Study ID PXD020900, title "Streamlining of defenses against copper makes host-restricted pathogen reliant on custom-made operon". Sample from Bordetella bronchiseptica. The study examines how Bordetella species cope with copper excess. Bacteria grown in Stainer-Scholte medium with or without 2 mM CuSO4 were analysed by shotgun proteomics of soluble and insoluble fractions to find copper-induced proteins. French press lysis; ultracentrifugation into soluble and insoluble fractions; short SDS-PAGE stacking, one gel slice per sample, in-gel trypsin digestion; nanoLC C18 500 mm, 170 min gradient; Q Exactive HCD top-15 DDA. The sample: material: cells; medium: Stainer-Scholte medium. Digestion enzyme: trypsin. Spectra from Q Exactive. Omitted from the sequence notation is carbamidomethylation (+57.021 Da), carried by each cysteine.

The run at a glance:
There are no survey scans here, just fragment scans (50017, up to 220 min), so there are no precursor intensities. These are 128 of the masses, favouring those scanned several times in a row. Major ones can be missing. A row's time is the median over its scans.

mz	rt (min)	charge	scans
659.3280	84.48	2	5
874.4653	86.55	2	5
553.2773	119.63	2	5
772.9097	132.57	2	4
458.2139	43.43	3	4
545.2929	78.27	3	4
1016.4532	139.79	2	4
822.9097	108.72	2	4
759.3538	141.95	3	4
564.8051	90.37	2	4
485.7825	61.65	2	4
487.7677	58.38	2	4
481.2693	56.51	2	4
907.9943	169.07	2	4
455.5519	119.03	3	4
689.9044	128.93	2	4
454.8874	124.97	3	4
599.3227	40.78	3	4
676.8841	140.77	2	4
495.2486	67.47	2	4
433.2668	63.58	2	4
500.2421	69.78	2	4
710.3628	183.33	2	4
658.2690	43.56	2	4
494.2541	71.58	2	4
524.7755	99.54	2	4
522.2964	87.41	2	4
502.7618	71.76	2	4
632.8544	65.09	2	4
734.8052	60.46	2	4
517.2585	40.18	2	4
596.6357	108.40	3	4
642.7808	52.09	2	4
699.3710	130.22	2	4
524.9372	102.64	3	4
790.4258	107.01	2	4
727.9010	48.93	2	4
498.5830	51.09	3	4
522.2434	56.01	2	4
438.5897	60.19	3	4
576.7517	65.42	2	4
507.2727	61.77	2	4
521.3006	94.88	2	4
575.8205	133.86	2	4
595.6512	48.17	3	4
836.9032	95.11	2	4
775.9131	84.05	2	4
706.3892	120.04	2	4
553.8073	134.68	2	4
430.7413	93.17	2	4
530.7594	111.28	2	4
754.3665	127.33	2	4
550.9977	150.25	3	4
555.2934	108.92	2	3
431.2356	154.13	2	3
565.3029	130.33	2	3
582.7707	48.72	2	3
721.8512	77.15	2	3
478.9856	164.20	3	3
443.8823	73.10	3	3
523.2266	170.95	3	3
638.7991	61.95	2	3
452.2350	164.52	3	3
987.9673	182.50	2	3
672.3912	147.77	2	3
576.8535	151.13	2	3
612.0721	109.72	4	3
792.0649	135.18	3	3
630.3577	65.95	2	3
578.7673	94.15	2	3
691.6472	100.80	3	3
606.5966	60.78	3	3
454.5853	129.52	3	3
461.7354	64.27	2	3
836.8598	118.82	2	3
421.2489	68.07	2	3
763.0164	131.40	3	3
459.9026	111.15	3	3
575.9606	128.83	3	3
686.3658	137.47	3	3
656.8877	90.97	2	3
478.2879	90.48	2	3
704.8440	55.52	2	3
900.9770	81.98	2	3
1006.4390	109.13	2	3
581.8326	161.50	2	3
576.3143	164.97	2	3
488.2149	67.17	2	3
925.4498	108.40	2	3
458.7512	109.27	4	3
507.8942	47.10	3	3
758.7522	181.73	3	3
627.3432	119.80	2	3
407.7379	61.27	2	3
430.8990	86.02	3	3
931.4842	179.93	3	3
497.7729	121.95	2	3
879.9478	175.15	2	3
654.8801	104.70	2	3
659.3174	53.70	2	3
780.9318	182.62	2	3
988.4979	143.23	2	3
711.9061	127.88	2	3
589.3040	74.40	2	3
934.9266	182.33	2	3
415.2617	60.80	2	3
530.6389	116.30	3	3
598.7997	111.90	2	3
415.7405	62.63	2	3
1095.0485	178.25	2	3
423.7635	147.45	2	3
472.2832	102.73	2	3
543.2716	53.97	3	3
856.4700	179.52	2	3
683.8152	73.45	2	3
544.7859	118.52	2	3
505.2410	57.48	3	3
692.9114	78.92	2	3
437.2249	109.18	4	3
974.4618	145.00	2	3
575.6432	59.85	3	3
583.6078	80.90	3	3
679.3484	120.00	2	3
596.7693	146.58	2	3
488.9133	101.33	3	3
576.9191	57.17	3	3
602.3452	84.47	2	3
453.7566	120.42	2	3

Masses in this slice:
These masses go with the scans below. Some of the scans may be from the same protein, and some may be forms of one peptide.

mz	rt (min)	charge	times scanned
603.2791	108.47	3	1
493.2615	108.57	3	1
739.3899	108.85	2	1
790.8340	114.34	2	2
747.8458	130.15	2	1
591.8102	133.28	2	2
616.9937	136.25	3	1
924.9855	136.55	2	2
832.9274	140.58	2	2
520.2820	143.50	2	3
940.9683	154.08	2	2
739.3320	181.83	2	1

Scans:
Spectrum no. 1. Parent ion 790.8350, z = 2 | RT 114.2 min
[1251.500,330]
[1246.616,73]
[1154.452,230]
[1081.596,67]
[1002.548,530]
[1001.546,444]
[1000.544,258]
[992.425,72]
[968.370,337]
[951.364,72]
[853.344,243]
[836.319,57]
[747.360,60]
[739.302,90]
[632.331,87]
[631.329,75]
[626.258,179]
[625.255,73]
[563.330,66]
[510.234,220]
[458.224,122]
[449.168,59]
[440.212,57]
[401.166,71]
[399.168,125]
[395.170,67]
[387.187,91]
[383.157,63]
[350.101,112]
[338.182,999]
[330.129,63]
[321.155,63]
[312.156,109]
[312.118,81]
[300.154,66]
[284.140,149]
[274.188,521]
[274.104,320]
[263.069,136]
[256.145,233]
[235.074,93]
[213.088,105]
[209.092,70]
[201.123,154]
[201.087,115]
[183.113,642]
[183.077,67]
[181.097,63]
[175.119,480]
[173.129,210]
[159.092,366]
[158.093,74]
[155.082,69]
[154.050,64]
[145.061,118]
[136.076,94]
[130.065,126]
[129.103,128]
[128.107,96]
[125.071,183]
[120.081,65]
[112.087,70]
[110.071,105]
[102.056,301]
Match: VTEPWDNNDGDYR - secure
From: Outer membrane protein assembly factor BamA (bamA, A0A0H3LT90)
Matched peaks:
y2: 338.18
b2-H2O: 183.11
y1: 175.12
immonium W: 159.09
y8: 968.37
y10: 1251.50
immonium E: 102.06
y7: 853.34
internal-PW-CO: 256.15
y9: 1154.45
y4: 510.23
a2: 173.13
y10++: 626.26
b2: 201.12
internal-PW: 284.14
internal-PWD: 399.17
b3-H2O: 312.16
immonium Y: 136.08
y6: 739.30
y1-NH3: 158.09
y5: 625.26
immonium R-NH3: 112.09
y2-NH3: 321.16
y7-NH3: 836.32

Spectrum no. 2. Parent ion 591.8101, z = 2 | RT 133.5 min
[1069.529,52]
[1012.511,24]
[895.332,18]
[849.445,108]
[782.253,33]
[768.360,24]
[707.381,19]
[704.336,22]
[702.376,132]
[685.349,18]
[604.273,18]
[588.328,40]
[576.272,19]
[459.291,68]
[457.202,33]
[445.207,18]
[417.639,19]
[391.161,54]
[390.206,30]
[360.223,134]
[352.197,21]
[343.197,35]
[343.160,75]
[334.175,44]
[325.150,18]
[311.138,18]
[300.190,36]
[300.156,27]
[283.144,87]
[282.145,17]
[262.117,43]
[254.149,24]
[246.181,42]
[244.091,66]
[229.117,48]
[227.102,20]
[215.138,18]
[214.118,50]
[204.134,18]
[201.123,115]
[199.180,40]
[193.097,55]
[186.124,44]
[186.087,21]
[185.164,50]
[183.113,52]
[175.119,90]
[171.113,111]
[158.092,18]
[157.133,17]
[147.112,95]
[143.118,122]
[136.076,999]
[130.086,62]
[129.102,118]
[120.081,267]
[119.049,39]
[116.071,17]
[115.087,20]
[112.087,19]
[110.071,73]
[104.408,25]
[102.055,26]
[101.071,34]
Match: LGYFNEVNVK - secure
From: Outer membrane protein assembly factor BamA (bamA, A0A0H3LT90)
Matched peaks:
immonium Y: 136.08
immonium F: 120.08
y3: 360.22
y6: 702.38
a2: 143.12
y1-H2O: 129.10
internal-EV-CO: 201.12
b2: 171.11
y7: 849.45
y1: 147.11
internal-YF-CO: 283.14
internal-NEV: 343.16
y4: 459.29
internal-NE: 244.09
y1-NH3: 130.09
internal-FNE: 391.16
y9: 1069.53
internal-VN: 214.12
internal-EV: 229.12
b3: 334.18
internal-VN-CO: 186.12
internal-FN: 262.12
y2: 246.18
y5: 588.33
y3-NH3: 343.20
internal-NEVN: 457.20
immonium E: 102.06
y8: 1012.51
internal-YF: 311.14
y6-NH3: 685.35
internal-NEV-H2O: 325.15

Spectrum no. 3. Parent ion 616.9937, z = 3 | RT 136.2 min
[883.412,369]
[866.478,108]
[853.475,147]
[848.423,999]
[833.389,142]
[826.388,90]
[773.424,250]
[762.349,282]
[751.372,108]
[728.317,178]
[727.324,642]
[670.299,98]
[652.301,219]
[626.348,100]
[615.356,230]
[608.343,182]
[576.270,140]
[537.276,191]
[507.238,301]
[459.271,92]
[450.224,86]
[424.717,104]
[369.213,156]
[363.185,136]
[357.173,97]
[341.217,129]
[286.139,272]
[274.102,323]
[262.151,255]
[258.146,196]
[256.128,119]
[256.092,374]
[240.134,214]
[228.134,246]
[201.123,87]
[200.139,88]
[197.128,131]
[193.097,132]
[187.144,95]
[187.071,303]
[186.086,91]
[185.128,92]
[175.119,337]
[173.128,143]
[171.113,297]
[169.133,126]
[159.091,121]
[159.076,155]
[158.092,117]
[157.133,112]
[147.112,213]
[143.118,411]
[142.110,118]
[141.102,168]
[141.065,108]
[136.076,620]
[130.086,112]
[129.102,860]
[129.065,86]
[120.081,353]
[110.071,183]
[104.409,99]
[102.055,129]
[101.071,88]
Match: EKPTGIINLGVGYGSSEK - secure
From: Outer membrane protein assembly factor BamA (bamA, A0A0H3LT90)
Matched peaks:
y1-H2O: 129.10
y7: 727.32
immonium Y: 136.08
y9: 883.41
y5: 507.24
y6-H2O: 652.30
b2-H2O: 240.13
y1: 147.11
b2: 258.15
b6-H2O: 608.34
internal-PTGI: 369.21
b8: 853.48
y3: 363.19
a1: 102.06
internal-IIN: 341.22
internal-PTG: 256.13
y1-NH3: 130.09
b6: 626.35
y6: 670.30
y8: 826.39
y4: 450.22
Apparently also in the isolation window: GESLPVDFTNR/2 at m/z 617.81, with y1 175.12, b2 187.07, b3 274.10, y4 537.28, y6 751.37, y7 848.42

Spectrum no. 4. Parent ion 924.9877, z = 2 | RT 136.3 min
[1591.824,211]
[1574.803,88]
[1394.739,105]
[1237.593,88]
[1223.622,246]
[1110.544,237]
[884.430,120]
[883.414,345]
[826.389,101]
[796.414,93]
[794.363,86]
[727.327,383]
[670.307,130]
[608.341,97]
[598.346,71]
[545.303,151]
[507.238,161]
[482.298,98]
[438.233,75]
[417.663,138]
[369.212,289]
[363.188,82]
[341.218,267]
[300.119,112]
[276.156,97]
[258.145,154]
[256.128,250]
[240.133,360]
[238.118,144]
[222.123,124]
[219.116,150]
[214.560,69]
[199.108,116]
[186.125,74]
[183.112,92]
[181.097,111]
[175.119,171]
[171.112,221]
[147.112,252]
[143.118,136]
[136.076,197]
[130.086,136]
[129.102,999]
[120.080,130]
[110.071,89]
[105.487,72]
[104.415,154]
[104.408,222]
Same neutral mass as scan 3, in a different charge state and at about the same time. Shared peaks include that scan's b2, y1, y3, y5, y6, y7, y8 and y9.
Match: EKPTGIINLGVGYGSSEK - secure
From: Outer membrane protein assembly factor BamA (bamA, A0A0H3LT90)
Matched peaks:
y1-H2O: 129.10
y7: 727.33
b2-H2O: 240.13
y9: 883.41
internal-PTGI: 369.21
internal-IIN: 341.22
y1: 147.11
internal-PTG: 256.13
y12: 1223.62
y11: 1110.54
internal-GI: 171.11
y16: 1591.82
immonium Y: 136.08
y5: 507.24
b2: 258.15
internal-PTG-H2O: 238.12
y1-NH3: 130.09
internal-GI-CO: 143.12
y6: 670.31
internal-PT: 199.11
internal-PT-H2O: 181.10
y8: 826.39
internal-PTGII: 482.30
y2: 276.16
b6-H2O: 608.34
y16++: 796.41
y16-NH3: 1574.80
y3: 363.19
b4-H2O: 438.23

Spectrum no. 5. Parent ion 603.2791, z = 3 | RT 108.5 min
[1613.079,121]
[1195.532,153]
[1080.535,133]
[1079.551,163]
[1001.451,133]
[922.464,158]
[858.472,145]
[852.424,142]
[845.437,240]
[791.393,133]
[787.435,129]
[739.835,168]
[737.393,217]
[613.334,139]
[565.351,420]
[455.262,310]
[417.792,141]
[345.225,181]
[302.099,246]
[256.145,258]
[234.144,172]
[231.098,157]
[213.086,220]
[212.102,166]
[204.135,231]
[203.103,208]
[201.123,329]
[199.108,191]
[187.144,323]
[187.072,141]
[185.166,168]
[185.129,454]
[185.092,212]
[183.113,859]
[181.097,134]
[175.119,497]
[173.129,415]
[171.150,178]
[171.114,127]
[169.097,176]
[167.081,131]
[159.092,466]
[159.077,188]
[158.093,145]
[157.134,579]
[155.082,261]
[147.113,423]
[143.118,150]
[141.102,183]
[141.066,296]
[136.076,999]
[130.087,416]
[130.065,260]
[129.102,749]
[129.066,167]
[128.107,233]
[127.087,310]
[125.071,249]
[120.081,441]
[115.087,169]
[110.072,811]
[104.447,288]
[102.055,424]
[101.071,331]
Relative to scan 1, the neutral mass is about 227.16 Da heavier. Recurring here: scan 1's b2. Shifted by that mass, divided by the ion's charge: scan 1's y2 to 565.35 (y4 here), y4 to 737.39 (y6 here), y5 to 852.42 (y7 here), y8 to 1195.53 (y10 here), y10++ to 739.84 (y12++ here).
Match: VTEPWDNNDGDYRVK - secure
From: Outer membrane protein assembly factor BamA (bamA, A0A0H3LT90)
Matched peaks:
immonium Y: 136.08
b2-H2O: 183.11
y1-H2O: 129.10
immonium W: 159.09
immonium E: 102.06
y1: 147.11
y4: 565.35
y1-NH3: 130.09
a2: 173.13
b2: 201.12
y6: 737.39
y12++: 739.84
y10: 1195.53
y7: 852.42

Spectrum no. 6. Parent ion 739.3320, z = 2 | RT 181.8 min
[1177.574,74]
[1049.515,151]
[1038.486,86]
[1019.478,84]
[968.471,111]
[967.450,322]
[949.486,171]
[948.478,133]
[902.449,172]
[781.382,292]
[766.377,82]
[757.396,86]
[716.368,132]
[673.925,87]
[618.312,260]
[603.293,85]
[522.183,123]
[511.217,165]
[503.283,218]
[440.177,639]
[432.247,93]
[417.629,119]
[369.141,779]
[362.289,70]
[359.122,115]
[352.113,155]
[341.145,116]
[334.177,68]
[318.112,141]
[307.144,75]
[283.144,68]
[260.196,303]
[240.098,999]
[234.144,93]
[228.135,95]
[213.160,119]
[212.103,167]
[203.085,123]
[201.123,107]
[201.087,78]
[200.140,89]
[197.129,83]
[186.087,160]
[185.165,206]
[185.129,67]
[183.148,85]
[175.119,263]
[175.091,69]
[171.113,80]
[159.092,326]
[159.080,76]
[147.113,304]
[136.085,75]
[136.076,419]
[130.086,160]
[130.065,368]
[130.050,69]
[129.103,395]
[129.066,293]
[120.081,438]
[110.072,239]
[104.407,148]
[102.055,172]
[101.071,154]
Match: (pyro)-QQEAAWYDAGDIK - secure
From: Outer membrane protein assembly factor BamA (bamA, A0A0H3LT90)
Matched peaks:
b2: 240.10
b3: 369.14
b4: 440.18
immonium Y: 136.08
y1-H2O: 129.10
immonium W: 159.09
y8: 967.45
y1: 147.11
y2: 260.20
internal-AG: 129.07
y7: 781.38
y6: 618.31
y5: 503.28
immonium E: 102.06
a2: 212.10
b5: 511.22
y1-NH3: 130.09
b3-NH3: 352.11
immonium Q: 101.07
a3: 341.15
internal-DAGD: 359.12
y4: 432.25
y9: 1038.49
internal-EA: 201.09

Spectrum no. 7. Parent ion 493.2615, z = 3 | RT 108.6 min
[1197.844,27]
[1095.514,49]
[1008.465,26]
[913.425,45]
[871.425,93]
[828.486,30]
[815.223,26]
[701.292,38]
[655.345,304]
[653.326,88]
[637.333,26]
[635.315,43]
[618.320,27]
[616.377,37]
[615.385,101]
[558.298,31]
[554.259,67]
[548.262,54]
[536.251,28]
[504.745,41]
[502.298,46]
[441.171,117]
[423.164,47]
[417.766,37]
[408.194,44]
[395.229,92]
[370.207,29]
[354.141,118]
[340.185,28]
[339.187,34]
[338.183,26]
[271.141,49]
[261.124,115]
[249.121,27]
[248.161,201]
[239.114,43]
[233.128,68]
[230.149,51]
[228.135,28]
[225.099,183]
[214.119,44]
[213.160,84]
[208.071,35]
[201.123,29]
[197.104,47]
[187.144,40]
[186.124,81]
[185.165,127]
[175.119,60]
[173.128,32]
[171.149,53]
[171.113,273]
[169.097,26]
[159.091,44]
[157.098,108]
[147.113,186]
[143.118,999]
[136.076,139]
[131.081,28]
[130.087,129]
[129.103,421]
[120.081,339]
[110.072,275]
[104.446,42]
Match: AVVLSHTDPYFTK - secure
From: Outer membrane protein assembly factor BamA (bamA, A0A0H3LT90)
Matched peaks:
a2: 143.12
y1-H2O: 129.10
immonium F: 120.08
y5: 655.35
immonium H: 110.07
b2: 171.11
y2: 248.16
y1: 147.11
internal-SH: 225.10
immonium Y: 136.08
y1-NH3: 130.09
internal-VL-CO: 185.17
internal-HTD: 354.14
internal-SHTD: 441.17
internal-PY: 261.12
y7: 871.43
y3: 395.23
internal-VL: 213.16
internal-PY-CO: 233.13
y9++: 548.26
y2-H2O: 230.15
y9: 1095.51
y4-NH3++: 271.14
internal-SH-CO: 197.10
internal-PYF: 408.19
internal-HT: 239.11
y8++: 504.75
internal-LS-CO: 173.13
y4: 558.30
internal-LS: 201.12
internal-LSH: 338.18
y5-H2O: 637.33

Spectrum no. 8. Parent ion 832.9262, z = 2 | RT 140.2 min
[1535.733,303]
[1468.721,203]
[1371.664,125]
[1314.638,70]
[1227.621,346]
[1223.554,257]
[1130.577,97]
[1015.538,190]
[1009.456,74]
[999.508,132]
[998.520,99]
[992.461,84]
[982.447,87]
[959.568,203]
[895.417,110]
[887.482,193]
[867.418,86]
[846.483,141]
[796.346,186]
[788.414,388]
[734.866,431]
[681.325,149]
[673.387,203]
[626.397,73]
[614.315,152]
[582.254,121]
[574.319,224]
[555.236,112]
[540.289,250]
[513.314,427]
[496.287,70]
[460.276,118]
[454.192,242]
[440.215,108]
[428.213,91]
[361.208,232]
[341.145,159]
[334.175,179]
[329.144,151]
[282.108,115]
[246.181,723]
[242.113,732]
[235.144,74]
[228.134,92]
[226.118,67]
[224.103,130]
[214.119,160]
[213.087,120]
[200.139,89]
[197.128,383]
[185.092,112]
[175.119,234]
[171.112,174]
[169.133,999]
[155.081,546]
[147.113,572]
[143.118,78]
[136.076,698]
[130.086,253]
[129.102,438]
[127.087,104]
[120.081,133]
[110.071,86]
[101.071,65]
Match: PVPGSPDQVDVNVDVK - secure
From: Outer membrane protein assembly factor BamA (bamA, A0A0H3LT90)
Matched peaks:
a2: 169.13
internal-PGS: 242.11
y2: 246.18
y1: 147.11
internal-PG: 155.08
y1-H2O: 129.10
y14++: 734.87
y7: 788.41
b2: 197.13
y11: 1227.62
y1-NH3: 130.09
internal-PGSPD: 454.19
y3: 361.21
y5: 574.32
y14: 1468.72
y6: 673.39
y8: 887.48
y9: 1015.54
internal-VN: 214.12
internal-PDQ: 341.15
y11++: 614.32
internal-DVN: 329.14
internal-PGS-H2O: 224.10
y13: 1371.66
internal-PGSPDQ: 582.25
internal-PD: 213.09
y4: 460.28
internal-PDQVD: 555.24
internal-SP: 185.09
internal-PDQV: 440.22
internal-PG-CO: 127.09
y9-NH3: 998.52
y10: 1130.58
internal-QV: 228.13
internal-VDVN: 428.21
internal-QV-CO: 200.14
b10: 992.46
immonium Q: 101.07

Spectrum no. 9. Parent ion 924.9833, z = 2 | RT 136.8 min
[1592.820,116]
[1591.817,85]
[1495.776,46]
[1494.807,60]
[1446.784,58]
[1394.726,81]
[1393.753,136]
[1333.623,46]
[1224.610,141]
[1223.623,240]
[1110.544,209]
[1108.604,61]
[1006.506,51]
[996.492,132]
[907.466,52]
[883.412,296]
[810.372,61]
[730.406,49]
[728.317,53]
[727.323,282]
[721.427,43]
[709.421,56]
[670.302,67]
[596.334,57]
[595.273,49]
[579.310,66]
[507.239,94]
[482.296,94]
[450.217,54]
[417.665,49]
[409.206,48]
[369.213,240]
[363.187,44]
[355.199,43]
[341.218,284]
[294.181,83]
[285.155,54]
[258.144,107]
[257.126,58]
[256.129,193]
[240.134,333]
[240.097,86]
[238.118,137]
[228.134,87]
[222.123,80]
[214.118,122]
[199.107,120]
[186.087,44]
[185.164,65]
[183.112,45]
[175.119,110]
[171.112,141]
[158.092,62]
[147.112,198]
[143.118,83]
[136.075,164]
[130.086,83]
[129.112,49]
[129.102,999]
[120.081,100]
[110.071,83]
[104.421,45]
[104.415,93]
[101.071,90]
Same neutral mass as scan 3, in a different charge state. Shared peaks include that scan's b2, y1, y3, y4, y5, y6, y7 and y9.
Match: EKPTGIINLGVGYGSSEK - probable
From: Outer membrane protein assembly factor BamA (bamA, A0A0H3LT90)
Matched peaks:
y1-H2O: 129.10
b2-H2O: 240.13
y9: 883.41
internal-IIN: 341.22
y7: 727.32
internal-PTGI: 369.21
y12: 1223.62
y11: 1110.54
y1: 147.11
internal-PTG: 256.13
immonium Y: 136.08
internal-PTG-H2O: 238.12
y10: 996.49
internal-GVG: 214.12
y16 13C: 1592.82
b2: 258.14
y5: 507.24
internal-PTGII: 482.30
y16: 1591.82
y1-NH3: 130.09
y6: 670.30
internal-PTGIIN: 596.33
y4: 450.22
internal-NLG: 285.16
y3: 363.19
b7-H2O: 721.43
b3: 355.20

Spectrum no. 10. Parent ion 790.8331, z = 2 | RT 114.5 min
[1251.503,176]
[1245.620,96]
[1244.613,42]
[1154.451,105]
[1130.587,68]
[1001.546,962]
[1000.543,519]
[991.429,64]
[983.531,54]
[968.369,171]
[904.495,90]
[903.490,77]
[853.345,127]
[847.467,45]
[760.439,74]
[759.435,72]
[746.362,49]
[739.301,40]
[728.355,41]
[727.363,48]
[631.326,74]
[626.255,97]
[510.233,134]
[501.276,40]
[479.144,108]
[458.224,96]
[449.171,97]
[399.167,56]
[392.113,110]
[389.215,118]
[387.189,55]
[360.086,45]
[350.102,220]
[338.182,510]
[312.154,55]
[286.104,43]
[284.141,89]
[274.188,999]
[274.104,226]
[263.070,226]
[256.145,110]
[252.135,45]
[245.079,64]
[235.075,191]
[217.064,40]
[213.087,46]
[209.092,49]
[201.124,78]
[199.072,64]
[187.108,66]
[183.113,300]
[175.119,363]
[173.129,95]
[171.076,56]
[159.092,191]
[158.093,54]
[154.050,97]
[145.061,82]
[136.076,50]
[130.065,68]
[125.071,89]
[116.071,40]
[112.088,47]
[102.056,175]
Same precursor as scan 1 and at about the same time. Recurring here: scan 1's y2, y4, y6, y7, y8, y9, y10 and y10++.
Match: VTEPWDNNDGDYR - secure
From: Outer membrane protein assembly factor BamA (bamA, A0A0H3LT90)
Matched peaks:
y2: 338.18
y1: 175.12
b2-H2O: 183.11
immonium W: 159.09
y10: 1251.50
immonium E: 102.06
y8: 968.37
y4: 510.23
y7: 853.35
y9: 1154.45
y10++: 626.26
a2: 173.13
b2: 201.12
internal-PWD: 399.17
b3-H2O: 312.15
y1-NH3: 158.09
immonium Y: 136.08
immonium R-NH3: 112.09
y6: 739.30
Apparently also in the isolation window: VSM(ox)DEPGSGTLVDVR/2 at m/z 789.38, with b2 187.11, y2 274.19, y3 389.22, b4 449.17, y7 759.44, y9 903.49, y10 1000.54, y12 1244.61

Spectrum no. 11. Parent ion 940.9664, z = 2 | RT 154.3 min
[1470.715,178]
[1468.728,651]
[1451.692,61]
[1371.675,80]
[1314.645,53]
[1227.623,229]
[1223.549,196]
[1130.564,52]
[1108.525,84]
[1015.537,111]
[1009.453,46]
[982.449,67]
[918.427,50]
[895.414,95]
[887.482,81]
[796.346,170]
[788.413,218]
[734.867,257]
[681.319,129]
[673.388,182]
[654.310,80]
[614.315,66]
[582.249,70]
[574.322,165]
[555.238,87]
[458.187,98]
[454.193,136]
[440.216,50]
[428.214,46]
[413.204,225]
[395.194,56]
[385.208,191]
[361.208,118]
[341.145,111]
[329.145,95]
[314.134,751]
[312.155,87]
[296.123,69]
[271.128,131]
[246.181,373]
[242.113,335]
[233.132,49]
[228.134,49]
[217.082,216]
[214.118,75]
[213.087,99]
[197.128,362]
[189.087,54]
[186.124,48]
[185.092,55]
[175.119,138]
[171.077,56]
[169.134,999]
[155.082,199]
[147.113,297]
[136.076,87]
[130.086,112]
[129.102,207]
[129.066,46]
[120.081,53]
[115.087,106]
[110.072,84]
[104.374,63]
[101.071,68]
Against scan 8, this peptide measures about 216.08 Da heavier. Shared peaks include that scan's y8, y9, y10, y11, y11++, y13, y14 and y14++. Moved by the same mass: that scan's b2 to 413.20 (b4 here).
Match: TDPVPGSPDQVDVNVDVK - secure
From: Outer membrane protein assembly factor BamA (bamA, A0A0H3LT90)
Matched peaks:
internal-PV-CO: 169.13
b3: 314.13
y14: 1468.73
y2: 246.18
internal-PV: 197.13
internal-PGS: 242.11
y1: 147.11
y14++: 734.87
y11: 1227.62
b4: 413.20
y7: 788.41
b2: 217.08
y1-H2O: 129.10
internal-PG: 155.08
a4: 385.21
y6: 673.39
y5: 574.32
internal-PGSPD: 454.19
y3: 361.21
y1-NH3: 130.09
internal-PDQ: 341.15
y9: 1015.54
internal-DP: 213.09
internal-DQVD: 458.19
internal-DVN: 329.15
internal-PDQVD: 555.24
internal-DPV: 312.16
y8: 887.48
b7: 654.31
y13: 1371.68
internal-VN: 214.12
internal-PGSPDQ: 582.25
b3-H2O: 296.12
immonium Q: 101.07
y11++: 614.32
y14-NH3: 1451.69
b4-H2O: 395.19
internal-SP: 185.09
a2: 189.09
y12: 1314.65
y10: 1130.56
internal-PDQV: 440.22
internal-QV: 228.13
internal-VN-CO: 186.12
internal-VDVN: 428.21

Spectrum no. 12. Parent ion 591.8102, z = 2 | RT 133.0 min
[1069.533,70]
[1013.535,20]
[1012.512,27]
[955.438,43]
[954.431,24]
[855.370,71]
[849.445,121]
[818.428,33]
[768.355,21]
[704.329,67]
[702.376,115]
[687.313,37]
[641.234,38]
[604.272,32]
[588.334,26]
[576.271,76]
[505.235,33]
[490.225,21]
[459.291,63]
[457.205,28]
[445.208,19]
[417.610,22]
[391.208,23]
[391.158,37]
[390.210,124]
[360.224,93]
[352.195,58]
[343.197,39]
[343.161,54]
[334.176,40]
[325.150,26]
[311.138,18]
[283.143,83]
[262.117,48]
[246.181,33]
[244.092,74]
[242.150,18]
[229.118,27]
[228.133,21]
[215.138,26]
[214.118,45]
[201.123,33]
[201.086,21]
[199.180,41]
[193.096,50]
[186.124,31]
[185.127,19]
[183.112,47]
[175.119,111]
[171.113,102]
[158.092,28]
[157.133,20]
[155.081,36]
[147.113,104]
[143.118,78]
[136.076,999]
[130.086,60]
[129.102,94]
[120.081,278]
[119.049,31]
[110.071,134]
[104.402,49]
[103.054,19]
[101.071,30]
Same precursor as scan 2. Recurring here: scan 2's y2, y3, y4, y5, y6, y7, y8 and y9.
Match: LGYFNEVNVK - secure
From: Outer membrane protein assembly factor BamA (bamA, A0A0H3LT90)
Matched peaks:
immonium Y: 136.08
immonium F: 120.08
y7: 849.45
y6: 702.38
y1: 147.11
b2: 171.11
y1-H2O: 129.10
y3: 360.22
internal-YF-CO: 283.14
a2: 143.12
internal-NE: 244.09
y9: 1069.53
y4: 459.29
y1-NH3: 130.09
internal-NEV: 343.16
internal-FN: 262.12
internal-VN: 214.12
b3: 334.18
y3-NH3: 343.20
internal-FNE: 391.16
internal-EV-CO: 201.12
y2: 246.18
internal-VN-CO: 186.12
internal-NEVN: 457.21
internal-EV: 229.12
y8: 1012.51
y5: 588.33
internal-NEV-H2O: 325.15
internal-YF: 311.14
Apparently also in the isolation window: TLHLDCDVLQADGGTR/3 at m/z 590.95, with y1 175.12, b2 215.14, b3 352.20, y4 390.21, y5 505.24, y6 576.27, y7 704.33, b7 855.37, b8 954.43

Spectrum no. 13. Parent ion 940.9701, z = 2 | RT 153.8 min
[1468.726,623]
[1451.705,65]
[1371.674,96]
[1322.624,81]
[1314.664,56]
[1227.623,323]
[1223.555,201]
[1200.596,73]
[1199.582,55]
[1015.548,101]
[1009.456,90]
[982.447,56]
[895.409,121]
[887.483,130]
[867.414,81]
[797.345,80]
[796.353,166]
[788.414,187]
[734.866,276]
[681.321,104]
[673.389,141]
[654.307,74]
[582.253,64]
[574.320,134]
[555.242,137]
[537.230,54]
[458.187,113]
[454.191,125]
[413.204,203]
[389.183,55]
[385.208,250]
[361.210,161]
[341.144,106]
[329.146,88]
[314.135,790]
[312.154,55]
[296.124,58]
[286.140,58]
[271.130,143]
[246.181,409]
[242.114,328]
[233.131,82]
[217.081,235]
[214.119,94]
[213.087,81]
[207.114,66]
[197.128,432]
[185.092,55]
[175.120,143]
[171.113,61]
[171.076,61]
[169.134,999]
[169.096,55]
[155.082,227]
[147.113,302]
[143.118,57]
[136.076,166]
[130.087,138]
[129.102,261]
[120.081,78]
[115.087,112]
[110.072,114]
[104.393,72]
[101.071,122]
The same precursor as scan 11. The peaks in common include scan 11's y7, y8, y9, y11, y12, y13, y14 and y14++.
Match: TDPVPGSPDQVDVNVDVK - secure
From: Outer membrane protein assembly factor BamA (bamA, A0A0H3LT90)
Matched peaks:
internal-PV-CO: 169.13
b3: 314.14
y14: 1468.73
internal-PV: 197.13
y2: 246.18
internal-PGS: 242.11
y11: 1227.62
y1: 147.11
y14++: 734.87
y1-H2O: 129.10
a4: 385.21
b2: 217.08
internal-PG: 155.08
b4: 413.20
y7: 788.41
y3: 361.21
y6: 673.39
y1-NH3: 130.09
internal-PDQVD: 555.24
y5: 574.32
y8: 887.48
internal-PGSPD: 454.19
immonium Q: 101.07
internal-DQVD: 458.19
internal-PDQ: 341.14
y9: 1015.55
y13: 1371.67
internal-VN: 214.12
internal-DVN: 329.15
internal-DP: 213.09
b7: 654.31
y14-NH3: 1451.71
internal-PGSPDQ: 582.25
b3-H2O: 296.12
a3: 286.14
y12: 1314.66
internal-SP: 185.09
internal-DPV: 312.15

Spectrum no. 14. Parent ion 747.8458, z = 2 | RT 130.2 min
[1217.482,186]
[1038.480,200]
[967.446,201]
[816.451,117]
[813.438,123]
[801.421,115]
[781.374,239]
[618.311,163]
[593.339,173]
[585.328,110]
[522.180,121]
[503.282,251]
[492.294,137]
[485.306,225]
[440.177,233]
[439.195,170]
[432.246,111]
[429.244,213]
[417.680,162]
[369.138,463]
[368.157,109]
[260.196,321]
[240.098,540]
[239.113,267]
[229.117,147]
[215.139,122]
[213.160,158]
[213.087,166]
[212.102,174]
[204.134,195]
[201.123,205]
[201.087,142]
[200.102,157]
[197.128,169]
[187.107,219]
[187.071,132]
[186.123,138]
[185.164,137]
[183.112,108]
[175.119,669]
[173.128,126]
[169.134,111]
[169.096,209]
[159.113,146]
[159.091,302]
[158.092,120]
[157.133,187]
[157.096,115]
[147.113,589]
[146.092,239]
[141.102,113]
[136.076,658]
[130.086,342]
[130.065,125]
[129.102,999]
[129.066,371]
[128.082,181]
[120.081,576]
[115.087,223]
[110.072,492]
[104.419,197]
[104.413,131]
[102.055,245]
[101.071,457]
Against scan 6, the neutral mass is about 17.03 Da heavier. The peaks in common include scan 6's y1, y2, y4, y5, y6, y7, y8 and y9.
Match: QQEAAWYDAGDIK - secure
From: Outer membrane protein assembly factor BamA (bamA, A0A0H3LT90)
Matched peaks:
y1-H2O: 129.10
immonium Y: 136.08
y1: 147.11
b2-NH3: 240.10
b3-NH3: 369.14
a1: 101.07
y1-NH3: 130.09
y2: 260.20
immonium W: 159.09
b2-H2O: 239.11
y5: 503.28
immonium E: 102.06
y7: 781.37
b4-NH3: 440.18
y8: 967.45
y9: 1038.48
b11-H2O: 1217.48
b4-H2O: 439.20
y6: 618.31
y4: 432.25
b3-H2O: 368.16

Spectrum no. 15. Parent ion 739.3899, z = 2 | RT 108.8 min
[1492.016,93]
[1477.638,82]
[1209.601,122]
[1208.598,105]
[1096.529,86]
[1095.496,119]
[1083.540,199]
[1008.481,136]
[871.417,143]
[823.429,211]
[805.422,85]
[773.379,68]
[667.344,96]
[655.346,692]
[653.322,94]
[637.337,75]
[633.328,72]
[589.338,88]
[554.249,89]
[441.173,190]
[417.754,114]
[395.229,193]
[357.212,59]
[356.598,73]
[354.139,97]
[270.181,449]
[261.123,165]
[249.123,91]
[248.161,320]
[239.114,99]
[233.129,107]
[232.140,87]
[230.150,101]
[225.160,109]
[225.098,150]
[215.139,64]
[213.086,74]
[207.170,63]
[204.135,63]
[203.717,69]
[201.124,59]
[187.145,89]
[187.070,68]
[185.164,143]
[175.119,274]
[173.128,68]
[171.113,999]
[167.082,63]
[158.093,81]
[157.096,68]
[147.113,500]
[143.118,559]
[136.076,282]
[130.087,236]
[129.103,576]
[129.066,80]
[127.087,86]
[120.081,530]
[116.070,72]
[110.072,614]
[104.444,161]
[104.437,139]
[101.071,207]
The same neutral mass as scan 7, in a different charge state and at about the same time. Recurring here: scan 7's b2, y1, y2, y3, y5 and y7.
Match: AVVLSHTDPYFTK - secure
From: Outer membrane protein assembly factor BamA (bamA, A0A0H3LT90)
Matched peaks:
b2: 171.11
y5: 655.35
immonium H: 110.07
y1-H2O: 129.10
a2: 143.12
immonium F: 120.08
y1: 147.11
b3: 270.18
y2: 248.16
immonium Y: 136.08
y1-NH3: 130.09
b8: 823.43
b10: 1083.54
y3: 395.23
internal-SHTD: 441.17
internal-PY: 261.12
internal-SH: 225.10
y7: 871.42
y8: 1008.48
y10 13C: 1209.60
internal-PY-CO: 233.13
y10: 1208.60
y2-H2O: 230.15
internal-HT: 239.11
internal-HTD: 354.14
internal-FT: 249.12
b8-H2O: 805.42
y5-H2O: 637.34
internal-DP: 213.09
internal-LS-CO: 173.13
internal-LS: 201.12

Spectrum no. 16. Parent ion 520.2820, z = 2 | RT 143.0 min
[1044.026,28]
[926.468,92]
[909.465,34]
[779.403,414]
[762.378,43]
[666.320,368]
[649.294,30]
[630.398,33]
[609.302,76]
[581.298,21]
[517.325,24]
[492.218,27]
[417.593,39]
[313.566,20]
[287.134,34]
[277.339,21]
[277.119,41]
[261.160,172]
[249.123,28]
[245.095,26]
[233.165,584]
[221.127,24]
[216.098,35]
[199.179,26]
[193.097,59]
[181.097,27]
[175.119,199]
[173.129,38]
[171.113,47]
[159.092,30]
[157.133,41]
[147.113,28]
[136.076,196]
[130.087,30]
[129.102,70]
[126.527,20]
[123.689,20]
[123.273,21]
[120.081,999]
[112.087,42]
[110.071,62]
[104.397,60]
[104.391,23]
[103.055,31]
Match: IFLGGTFER - secure
From: Outer membrane protein assembly factor BamA (bamA, A0A0H3LT90)
Matched peaks:
immonium F: 120.08
a2: 233.17
y7: 779.40
y6: 666.32
y1: 175.12
b2: 261.16
y8: 926.47
y5: 609.30
internal-LG: 171.11
y7-NH3: 762.38
immonium R-NH3: 112.09
internal-FE: 277.12
internal-GGT: 216.10
y2-NH3: 287.13
y6-NH3: 649.29
internal-TF: 249.12
internal-TF-CO: 221.13

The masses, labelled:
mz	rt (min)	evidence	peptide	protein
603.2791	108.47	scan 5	VTEPWDNNDGDYRVK	bamA
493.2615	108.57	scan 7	AVVLSHTDPYFTK	bamA
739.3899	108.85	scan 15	AVVLSHTDPYFTK	bamA
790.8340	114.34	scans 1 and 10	VTEPWDNNDGDYR	bamA
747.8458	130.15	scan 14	QQEAAWYDAGDIK	bamA
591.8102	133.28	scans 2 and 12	LGYFNEVNVK	bamA
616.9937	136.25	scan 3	EKPTGIINLGVGYGSSEK	bamA
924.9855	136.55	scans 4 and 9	EKPTGIINLGVGYGSSEK	bamA
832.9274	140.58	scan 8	PVPGSPDQVDVNVDVK	bamA
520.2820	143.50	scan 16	IFLGGTFER	bamA
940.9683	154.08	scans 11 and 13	TDPVPGSPDQVDVNVDVK	bamA
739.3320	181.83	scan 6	(pyro)-QQEAAWYDAGDIK	bamA

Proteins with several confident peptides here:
- Scans 1, 2, 3, 4, 5, 6, 7, 8, 9, 10, 11, 12, 13, 14, 15 and 16: 9 peptides of Outer membrane protein assembly factor BamA (bamA, A0A0H3LT90). These scans cover residues 381-393, 402-447, 478-490, 503-517 and 535-543 of its 778 residues.